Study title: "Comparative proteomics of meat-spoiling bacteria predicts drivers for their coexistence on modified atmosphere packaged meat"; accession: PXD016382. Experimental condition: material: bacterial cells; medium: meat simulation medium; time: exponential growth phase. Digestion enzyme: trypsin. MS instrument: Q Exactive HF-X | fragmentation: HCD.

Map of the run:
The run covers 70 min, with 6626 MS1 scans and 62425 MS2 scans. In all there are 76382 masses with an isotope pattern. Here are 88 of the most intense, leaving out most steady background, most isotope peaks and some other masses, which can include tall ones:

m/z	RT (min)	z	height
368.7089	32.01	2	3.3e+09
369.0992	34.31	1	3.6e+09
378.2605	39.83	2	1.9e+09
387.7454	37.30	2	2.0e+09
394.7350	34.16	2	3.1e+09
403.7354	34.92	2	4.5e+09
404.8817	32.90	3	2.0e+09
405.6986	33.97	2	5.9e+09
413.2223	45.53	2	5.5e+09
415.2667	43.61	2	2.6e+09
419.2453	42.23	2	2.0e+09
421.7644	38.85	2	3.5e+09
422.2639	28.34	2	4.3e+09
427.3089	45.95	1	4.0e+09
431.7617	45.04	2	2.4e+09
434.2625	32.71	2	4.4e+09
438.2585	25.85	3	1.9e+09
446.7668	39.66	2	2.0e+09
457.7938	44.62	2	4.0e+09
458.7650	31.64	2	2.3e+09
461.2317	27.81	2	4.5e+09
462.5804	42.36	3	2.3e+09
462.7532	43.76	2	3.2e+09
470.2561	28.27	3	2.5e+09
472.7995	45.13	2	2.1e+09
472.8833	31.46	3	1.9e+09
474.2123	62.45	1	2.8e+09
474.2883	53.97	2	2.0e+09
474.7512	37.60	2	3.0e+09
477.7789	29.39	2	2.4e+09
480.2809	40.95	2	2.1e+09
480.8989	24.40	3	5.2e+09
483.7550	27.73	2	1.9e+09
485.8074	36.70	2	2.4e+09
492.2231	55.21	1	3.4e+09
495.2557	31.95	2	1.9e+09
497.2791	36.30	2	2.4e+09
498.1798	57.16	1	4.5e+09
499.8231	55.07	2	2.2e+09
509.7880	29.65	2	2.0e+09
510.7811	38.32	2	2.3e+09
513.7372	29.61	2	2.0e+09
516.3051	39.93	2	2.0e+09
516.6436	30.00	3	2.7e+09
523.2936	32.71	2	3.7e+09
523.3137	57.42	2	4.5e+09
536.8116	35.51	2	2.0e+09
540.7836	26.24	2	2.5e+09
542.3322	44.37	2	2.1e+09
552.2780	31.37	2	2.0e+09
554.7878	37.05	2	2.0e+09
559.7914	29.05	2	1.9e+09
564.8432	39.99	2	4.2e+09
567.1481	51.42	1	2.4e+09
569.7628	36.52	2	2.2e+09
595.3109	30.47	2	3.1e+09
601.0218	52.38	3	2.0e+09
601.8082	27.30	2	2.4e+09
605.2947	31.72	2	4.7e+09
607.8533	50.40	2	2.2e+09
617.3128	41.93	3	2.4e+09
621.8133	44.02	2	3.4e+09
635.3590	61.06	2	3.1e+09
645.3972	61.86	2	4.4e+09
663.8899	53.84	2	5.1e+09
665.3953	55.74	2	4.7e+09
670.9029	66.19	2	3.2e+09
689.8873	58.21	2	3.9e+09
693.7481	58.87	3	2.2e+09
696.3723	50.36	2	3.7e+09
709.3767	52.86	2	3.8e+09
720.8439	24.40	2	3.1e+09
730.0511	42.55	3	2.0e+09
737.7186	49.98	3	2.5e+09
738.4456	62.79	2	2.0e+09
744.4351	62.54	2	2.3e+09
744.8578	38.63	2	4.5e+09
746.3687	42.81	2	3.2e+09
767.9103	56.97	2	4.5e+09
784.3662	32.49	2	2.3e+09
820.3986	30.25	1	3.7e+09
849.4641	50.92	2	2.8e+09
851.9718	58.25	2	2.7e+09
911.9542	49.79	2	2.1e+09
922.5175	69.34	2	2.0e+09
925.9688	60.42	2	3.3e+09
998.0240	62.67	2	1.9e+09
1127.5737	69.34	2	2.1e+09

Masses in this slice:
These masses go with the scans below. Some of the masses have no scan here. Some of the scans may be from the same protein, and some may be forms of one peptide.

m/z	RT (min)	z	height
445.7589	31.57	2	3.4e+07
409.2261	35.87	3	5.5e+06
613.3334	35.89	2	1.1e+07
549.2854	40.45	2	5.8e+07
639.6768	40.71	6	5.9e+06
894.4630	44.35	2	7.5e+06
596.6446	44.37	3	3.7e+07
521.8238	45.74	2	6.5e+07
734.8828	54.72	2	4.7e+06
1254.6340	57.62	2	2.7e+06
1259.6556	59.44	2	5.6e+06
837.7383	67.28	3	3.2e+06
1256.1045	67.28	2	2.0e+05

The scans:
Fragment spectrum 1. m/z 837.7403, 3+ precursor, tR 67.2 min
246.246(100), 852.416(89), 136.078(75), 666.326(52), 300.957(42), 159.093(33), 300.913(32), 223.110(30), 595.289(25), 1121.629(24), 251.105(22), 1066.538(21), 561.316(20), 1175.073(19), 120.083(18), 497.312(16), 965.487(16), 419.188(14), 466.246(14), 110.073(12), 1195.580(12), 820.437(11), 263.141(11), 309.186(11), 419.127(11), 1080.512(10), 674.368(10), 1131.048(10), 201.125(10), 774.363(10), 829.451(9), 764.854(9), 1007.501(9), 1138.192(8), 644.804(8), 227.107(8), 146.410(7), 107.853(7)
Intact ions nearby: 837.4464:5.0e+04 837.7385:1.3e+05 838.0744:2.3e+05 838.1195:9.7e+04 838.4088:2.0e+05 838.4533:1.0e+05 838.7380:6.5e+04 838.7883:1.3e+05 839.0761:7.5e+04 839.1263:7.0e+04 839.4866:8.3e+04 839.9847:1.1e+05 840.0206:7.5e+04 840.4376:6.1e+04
Peak assignments:
m/z 852.416: y6+
m/z 136.078: immonium Y
m/z 666.326: y5+
m/z 159.093: immonium W
m/z 223.110: a2+
m/z 595.289: y4+
m/z 251.105: b2+
m/z 1066.538: y8+
m/z 120.083: immonium F
m/z 965.487: y7+
m/z 466.246: y3+
m/z 110.073: immonium H
m/z 1195.580: y9+
m/z 1080.512: y16++
m/z 1131.048: y17++
m/z 764.854: b12-H2O++
m/z 1007.501: y15-NH3++
Best candidate: YSTEQYLHFFETIWAEYQR [very high]
Protein: Hydroxymethylglutaryl-CoA synthase (RAK27_11100, A0AAW9K688)

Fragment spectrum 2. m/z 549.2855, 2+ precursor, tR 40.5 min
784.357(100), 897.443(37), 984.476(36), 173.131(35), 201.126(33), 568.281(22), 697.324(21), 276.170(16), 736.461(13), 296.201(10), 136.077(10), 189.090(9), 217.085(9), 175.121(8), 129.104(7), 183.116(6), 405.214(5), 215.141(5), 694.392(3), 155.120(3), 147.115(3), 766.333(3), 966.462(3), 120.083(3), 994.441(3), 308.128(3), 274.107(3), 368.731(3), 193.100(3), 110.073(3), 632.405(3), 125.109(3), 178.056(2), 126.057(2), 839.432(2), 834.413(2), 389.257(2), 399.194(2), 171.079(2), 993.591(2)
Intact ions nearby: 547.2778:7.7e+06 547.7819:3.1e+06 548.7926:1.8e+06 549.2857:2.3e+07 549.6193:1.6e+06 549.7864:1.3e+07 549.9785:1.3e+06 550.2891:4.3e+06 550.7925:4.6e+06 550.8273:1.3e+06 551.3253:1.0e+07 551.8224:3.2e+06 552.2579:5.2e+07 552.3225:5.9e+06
Peak assignments:
m/z 784.357: y6+
m/z 897.443: y7+
m/z 984.476: y8+
m/z 173.131: a2+
m/z 201.126: b2+
m/z 568.281: y4+
m/z 697.324: y5+
m/z 276.170: y2+
m/z 296.201: b3-H2O+
m/z 136.077: immonium Y
m/z 175.121: y1+
m/z 183.116: b2-H2O+
m/z 405.214: y3+
m/z 966.462: y8-H2O+
Best candidate: LSISEYETR [very high]
Protein: Hydroxymethylglutaryl-CoA synthase (RAK27_11100, A0AAW9K688)
Likely interfering peptide: SEGYSEGTVPLHTLR/3 at m/z 549.29, with b2+ 217.085, b3+ 274.107, y3+ 389.257, y6+ 736.461, y9+ 993.591

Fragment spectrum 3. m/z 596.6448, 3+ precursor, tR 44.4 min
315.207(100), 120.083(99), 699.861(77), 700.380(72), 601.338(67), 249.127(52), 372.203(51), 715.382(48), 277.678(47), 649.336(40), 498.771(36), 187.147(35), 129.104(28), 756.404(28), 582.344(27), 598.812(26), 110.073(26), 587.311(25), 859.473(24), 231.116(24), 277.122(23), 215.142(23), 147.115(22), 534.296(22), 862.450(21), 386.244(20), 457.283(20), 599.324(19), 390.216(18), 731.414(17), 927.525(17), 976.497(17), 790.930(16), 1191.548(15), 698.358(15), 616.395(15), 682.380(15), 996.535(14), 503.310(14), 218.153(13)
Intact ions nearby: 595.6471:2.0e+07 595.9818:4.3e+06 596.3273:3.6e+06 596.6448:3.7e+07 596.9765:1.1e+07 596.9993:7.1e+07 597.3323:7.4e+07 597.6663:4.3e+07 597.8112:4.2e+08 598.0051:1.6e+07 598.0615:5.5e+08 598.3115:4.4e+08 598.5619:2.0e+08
Peak assignments:
m/z 120.083: immonium F
m/z 699.861: b12++
m/z 249.127: a2+
m/z 372.203: y3-H2O+
m/z 649.336: y11++
m/z 498.771: y8++
m/z 756.404: y13++
m/z 598.812: y10++
m/z 110.073: immonium H
m/z 859.473: y7+
m/z 277.122: b2+
m/z 390.216: y3+
m/z 731.414: y6+
m/z 996.535: y8+
Best candidate: EFITTAEHQDLLTNR [very high]
Protein: Hydroxymethylglutaryl-CoA synthase (RAK27_11100, A0AAW9K688)
Likely interfering peptide: ITKEDILNFNGSAAPAK/3 at m/z 597.00, with y1+ 147.115, b2+ 215.142, y2+ 218.153, y3+ 315.207, y4+ 386.244, y5+ 457.283, b5+ 587.311, y7+ 601.338, y8+ 715.382, y9+ 862.450, b8+ 927.525, y10+ 976.497

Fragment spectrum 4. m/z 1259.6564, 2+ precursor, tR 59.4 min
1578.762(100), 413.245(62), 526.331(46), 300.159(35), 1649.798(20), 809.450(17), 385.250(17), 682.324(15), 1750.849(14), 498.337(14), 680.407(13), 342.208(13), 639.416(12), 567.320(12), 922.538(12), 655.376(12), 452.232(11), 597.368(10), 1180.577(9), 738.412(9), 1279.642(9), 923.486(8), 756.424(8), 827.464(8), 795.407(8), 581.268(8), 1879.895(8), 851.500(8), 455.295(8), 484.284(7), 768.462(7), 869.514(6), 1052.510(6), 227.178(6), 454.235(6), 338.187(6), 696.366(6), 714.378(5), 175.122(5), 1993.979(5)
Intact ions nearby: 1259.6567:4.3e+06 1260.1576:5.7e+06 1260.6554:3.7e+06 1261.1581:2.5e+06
Peak assignments:
m/z 1578.762: y13+
m/z 413.245: b4+
m/z 526.331: b5+
m/z 300.159: b3+
m/z 1649.798: y14+
m/z 385.250: a4+
m/z 682.324: y5+
m/z 1750.849: y15+
m/z 498.337: a5+
m/z 342.208: int(LDL)
m/z 639.416: b6+
m/z 922.538: b9-H2O+
m/z 452.232: y3+
m/z 1180.577: y9+
m/z 1279.642: y10+
m/z 795.407: y6+
m/z 1879.895: y16+
m/z 851.500: b8-H2O+
m/z 455.295: int(LDLI)
m/z 768.462: b7+
m/z 869.514: b8+
m/z 1052.510: y8+
m/z 227.178: int(LI)
m/z 338.187: y2+
m/z 175.122: y1+
Best candidate: ALDLIIETAPSDVQEQLTENYR [very high]
Protein: Hydroxymethylglutaryl-CoA synthase (RAK27_11100, A0AAW9K688)

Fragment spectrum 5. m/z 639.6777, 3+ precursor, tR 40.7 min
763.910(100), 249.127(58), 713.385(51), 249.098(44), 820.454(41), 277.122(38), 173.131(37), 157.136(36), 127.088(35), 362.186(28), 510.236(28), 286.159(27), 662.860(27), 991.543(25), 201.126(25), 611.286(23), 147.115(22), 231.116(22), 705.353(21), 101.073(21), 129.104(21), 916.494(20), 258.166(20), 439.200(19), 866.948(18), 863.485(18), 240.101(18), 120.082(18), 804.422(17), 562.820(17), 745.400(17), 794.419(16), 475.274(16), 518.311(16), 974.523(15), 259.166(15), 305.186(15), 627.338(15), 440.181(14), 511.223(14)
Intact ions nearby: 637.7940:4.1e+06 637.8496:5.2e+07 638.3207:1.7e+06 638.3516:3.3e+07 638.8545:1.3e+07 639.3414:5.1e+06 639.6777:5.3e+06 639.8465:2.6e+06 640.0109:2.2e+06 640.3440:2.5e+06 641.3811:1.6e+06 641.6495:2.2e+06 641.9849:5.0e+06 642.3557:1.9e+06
Peak assignments:
m/z 763.910: y13++
m/z 249.127: a2+
m/z 713.385: y12++
m/z 820.454: y14++
m/z 277.122: b2+
m/z 662.860: y11++
m/z 147.115: y1+
m/z 101.073: immonium Q
m/z 129.104: y1-H2O+
m/z 439.200: int(TAEH)
m/z 120.082: immonium F
m/z 562.820: y9++
m/z 518.311: y4+
m/z 627.338: y10++
Best candidate: EFITTAEHQDLLTNRK isolated at M+1 [very high]
Protein: Hydroxymethylglutaryl-CoA synthase (RAK27_11100, A0AAW9K688)

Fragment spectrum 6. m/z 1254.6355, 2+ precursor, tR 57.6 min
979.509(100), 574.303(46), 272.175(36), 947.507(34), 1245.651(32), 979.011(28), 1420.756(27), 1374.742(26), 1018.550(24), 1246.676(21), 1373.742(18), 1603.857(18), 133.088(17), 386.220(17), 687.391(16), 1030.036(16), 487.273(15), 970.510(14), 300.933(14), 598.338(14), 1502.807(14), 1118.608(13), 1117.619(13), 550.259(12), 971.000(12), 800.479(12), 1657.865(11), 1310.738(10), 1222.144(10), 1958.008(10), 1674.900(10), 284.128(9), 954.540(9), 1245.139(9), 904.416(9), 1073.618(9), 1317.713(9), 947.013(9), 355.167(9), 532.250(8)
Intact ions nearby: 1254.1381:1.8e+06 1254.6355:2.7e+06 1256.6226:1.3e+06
Peak assignments:
m/z 979.509: y20++
m/z 574.303: y5+
m/z 272.175: y2+
m/z 947.507: y8+
m/z 1374.742: y14+ isotope
m/z 1018.550: y9+
m/z 1373.742: y14+
m/z 386.220: y3+
m/z 687.391: y6+
m/z 487.273: y4+
m/z 1117.619: y10+
m/z 550.259: b5+
m/z 800.479: y7+
m/z 1958.008: y20+
m/z 284.128: int(PGE)
m/z 904.416: b9+
m/z 355.167: int(PGEA)
m/z 532.250: b5-H2O+
Best candidate: YGLDTPGEATQ[Deamidated]GAGAVAM[Oxidation]LLSTNPR isolated at M+1 [moderate]; alternatively YGLDTPGEATQGAGAVAM[Oxidation]LLSTNPR isolated at M+2 [very low]
Protein: Hydroxymethylglutaryl-CoA synthase (RAK27_11100, A0AAW9K688)

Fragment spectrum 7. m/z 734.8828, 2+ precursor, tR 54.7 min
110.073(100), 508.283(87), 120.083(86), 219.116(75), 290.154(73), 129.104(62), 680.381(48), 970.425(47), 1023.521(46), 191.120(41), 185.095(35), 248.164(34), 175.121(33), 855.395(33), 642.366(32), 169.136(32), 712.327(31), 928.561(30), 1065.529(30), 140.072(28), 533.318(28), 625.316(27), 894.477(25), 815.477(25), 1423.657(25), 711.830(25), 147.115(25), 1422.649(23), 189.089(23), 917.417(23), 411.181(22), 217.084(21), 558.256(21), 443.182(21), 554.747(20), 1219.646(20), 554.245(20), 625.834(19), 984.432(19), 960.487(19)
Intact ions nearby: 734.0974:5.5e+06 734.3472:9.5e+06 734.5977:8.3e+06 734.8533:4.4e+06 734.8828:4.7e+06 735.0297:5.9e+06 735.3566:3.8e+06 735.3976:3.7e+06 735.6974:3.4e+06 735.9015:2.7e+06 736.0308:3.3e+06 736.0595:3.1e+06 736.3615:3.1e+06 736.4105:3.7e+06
Peak assignments:
m/z 110.073: immonium H
m/z 508.283: y4+
m/z 120.083: immonium F
m/z 219.116: b2+
m/z 290.154: b3+
m/z 129.104: y1-H2O+
m/z 191.120: a2+
m/z 248.164: y2+
m/z 1065.529: y8+
m/z 147.115: y1+
m/z 558.256: int(LC[Carbamidomethyl]FH)
m/z 960.487: b8+
Best candidate: FAALC[Carbamidomethyl]FHLPYTK isolated at M+1 [high]
Protein: Hydroxymethylglutaryl-CoA synthase (RAK27_11100, A0AAW9K688)

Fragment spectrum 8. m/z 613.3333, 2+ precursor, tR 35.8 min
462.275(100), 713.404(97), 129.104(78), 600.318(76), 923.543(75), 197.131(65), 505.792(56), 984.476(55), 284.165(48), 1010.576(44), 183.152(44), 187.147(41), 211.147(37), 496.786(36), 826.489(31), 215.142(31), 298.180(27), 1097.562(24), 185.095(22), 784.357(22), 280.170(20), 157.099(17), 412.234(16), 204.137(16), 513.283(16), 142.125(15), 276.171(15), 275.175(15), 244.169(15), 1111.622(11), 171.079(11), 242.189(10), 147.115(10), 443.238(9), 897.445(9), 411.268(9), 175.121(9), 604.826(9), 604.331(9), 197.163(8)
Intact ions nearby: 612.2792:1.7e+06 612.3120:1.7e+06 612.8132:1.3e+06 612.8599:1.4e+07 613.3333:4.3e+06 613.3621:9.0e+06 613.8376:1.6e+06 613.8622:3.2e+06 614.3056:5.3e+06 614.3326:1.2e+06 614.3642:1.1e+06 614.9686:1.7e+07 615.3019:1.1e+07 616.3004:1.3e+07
Against scan 2, this peptide measures about 128.10 Da heavier. Recurring here: that scan's y1+, y2+, y6+, y7+ and y8+.
Peak assignments:
m/z 984.476: y8+
m/z 1097.562: y9+
m/z 784.357: y6+
m/z 276.171: y2+
m/z 242.189: b2+
m/z 897.445: y7+
m/z 175.121: y1+
m/z 604.826: parent-NH3++
m/z 604.331: parent-H2O++
Best candidate: KLSISEYETR [high]
Protein: Hydroxymethylglutaryl-CoA synthase (RAK27_11100, A0AAW9K688)
Likely interfering peptide: LTSPIISTHAGK/2 at m/z 612.86, with y1+ 147.115, y2+ 204.137, b2+ 215.142, y3+ 275.175, y4+ 412.234, y5+ 513.283, y6+ 600.318, y7+ 713.404, y8+ 826.489, y9+ 923.543, y10+ 1010.576, y11+ 1111.622

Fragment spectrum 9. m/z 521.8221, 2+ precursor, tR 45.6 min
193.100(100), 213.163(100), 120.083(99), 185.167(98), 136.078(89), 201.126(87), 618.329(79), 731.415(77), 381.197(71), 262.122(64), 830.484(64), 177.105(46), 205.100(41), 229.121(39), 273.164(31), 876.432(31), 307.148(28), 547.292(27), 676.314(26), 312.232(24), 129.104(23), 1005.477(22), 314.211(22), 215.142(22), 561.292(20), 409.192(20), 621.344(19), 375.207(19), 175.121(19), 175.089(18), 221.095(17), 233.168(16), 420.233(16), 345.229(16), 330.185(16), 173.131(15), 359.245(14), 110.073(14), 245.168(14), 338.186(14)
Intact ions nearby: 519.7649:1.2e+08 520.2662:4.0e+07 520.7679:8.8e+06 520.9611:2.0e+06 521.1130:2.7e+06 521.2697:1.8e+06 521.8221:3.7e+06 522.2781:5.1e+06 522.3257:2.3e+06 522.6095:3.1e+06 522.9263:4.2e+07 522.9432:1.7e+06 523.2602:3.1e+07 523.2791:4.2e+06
Peak assignments:
m/z 213.163: b2+
m/z 185.167: a2+
m/z 618.329: y6+
m/z 731.415: y7+
m/z 830.484: y8+
m/z 312.232: b3+
m/z 175.121: y1+
m/z 359.245: y3+
Best candidate: VLVIGSDIAR [high]
Protein: Hydroxymethylglutaryl-CoA synthase (RAK27_11100, A0AAW9K688)

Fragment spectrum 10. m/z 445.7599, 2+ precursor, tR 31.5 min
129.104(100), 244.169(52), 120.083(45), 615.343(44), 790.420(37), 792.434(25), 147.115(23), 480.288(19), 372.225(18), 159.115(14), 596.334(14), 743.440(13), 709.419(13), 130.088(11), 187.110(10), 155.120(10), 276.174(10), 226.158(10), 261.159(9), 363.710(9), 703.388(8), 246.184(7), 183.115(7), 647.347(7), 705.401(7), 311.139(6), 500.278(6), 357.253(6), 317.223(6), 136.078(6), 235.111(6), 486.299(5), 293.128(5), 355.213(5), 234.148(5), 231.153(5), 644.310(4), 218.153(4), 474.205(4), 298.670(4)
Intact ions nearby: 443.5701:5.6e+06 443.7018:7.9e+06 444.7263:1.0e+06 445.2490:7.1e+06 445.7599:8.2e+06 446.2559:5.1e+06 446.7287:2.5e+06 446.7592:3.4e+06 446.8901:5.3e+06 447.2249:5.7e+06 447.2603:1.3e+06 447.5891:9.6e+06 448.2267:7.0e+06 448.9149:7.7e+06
Peak assignments:
m/z 129.104: y1-H2O+
m/z 244.169: y2+
m/z 120.083: immonium F
m/z 615.343: y5+
m/z 147.115: y1+
m/z 372.225: y6++
m/z 743.440: y6+
m/z 130.088: y1-NH3+
m/z 276.174: b2+
m/z 226.158: y2-H2O+
m/z 363.710: y6-NH3++
m/z 647.347: b5+
m/z 500.278: int(KEEL)
m/z 357.253: y3+
m/z 486.299: y4+
Best candidate: FKEELPK [very high]
Protein: Hydroxymethylglutaryl-CoA synthase (RAK27_11100, A0AAW9K688)

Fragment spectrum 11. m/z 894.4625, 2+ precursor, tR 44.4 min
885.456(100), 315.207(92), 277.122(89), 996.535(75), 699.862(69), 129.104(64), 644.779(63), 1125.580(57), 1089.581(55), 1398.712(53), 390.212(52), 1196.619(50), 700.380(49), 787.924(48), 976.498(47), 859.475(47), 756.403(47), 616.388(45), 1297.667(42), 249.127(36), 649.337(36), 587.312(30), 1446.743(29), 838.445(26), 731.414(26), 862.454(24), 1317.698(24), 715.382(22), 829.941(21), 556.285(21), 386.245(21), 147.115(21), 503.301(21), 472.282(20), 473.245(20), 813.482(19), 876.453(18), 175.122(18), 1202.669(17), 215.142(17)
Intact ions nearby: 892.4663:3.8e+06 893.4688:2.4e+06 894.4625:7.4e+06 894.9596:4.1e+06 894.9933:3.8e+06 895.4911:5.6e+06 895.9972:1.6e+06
The same neutral mass as scan 3, in a different charge state and at about the same time. The peaks in common include scan 3's b2+, b12++, y3+, y6+, y7+, y8+, y11++ and y13++.
Peak assignments:
m/z 885.456: parent-H2O++
m/z 277.122: b2+
m/z 996.535: y8+
m/z 699.862: b12++
m/z 1125.580: y9+
m/z 1398.712: b12+
m/z 390.212: y3+
m/z 1196.619: y10+
m/z 859.475: y7+
m/z 756.403: y13++
m/z 616.388: y5+
m/z 1297.667: y11+
m/z 249.127: a2+
m/z 649.337: y11++
m/z 731.414: y6+
m/z 829.941: y14++
m/z 503.301: y4+
m/z 473.245: b4-H2O+
m/z 175.122: y1+
Best candidate: EFITTAEHQDLLTNR [very high]
Protein: Hydroxymethylglutaryl-CoA synthase (RAK27_11100, A0AAW9K688)
Likely interfering peptide: ITKEDILNFNGSAAPAK/2 at m/z 895.00, with y1+ 147.115, b2+ 215.142, y3+ 315.207, y4+ 386.245, b4+ 472.282, b5+ 587.312, y8+ 715.382, b7+ 813.482, y9+ 862.454, y10+ 976.498, y11+ 1089.581, y12+ 1202.669, y13+ 1317.698, y14+ 1446.743

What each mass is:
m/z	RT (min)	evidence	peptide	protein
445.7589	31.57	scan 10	FKEELPK	Hydroxymethylglutaryl-CoA synthase (A0AAW9K688)
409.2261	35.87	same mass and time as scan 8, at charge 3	KLSISEYETR	Hydroxymethylglutaryl-CoA synthase (A0AAW9K688)
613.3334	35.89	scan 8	KLSISEYETR	Hydroxymethylglutaryl-CoA synthase (A0AAW9K688)
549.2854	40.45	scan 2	LSISEYETR	Hydroxymethylglutaryl-CoA synthase (A0AAW9K688)
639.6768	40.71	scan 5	EFITTAEHQDLLTNRK isolated at M+1	Hydroxymethylglutaryl-CoA synthase (A0AAW9K688)
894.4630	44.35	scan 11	EFITTAEHQDLLTNR	Hydroxymethylglutaryl-CoA synthase (A0AAW9K688)
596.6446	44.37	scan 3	EFITTAEHQDLLTNR	Hydroxymethylglutaryl-CoA synthase (A0AAW9K688)
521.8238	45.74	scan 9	VLVIGSDIAR	Hydroxymethylglutaryl-CoA synthase (A0AAW9K688)
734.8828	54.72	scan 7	FAALC[Carbamidomethyl]FHLPYTK isolated at M+1	Hydroxymethylglutaryl-CoA synthase (A0AAW9K688)
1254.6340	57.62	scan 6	YGLDTPGEATQ[Deamidated]GAGAVAM[Oxidation]LLSTNPR isolated at M+1 (uncertain)	Hydroxymethylglutaryl-CoA synthase (A0AAW9K688)
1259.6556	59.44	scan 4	ALDLIIETAPSDVQEQLTENYR	Hydroxymethylglutaryl-CoA synthase (A0AAW9K688)
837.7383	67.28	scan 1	YSTEQYLHFFETIWAEYQR	Hydroxymethylglutaryl-CoA synthase (A0AAW9K688)
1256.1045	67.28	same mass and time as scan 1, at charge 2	YSTEQYLHFFETIWAEYQR	Hydroxymethylglutaryl-CoA synthase (A0AAW9K688)

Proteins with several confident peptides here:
- Scans 1, 2, 3, 4, 5, 6, 7, 8, 9, 10 and 11: 10 peptides of Hydroxymethylglutaryl-CoA synthase (RAK27_11100, A0AAW9K688). These scans cover residues 133-167, 200-218, 227-238, 243-264 and 325-357 of its 390 residues.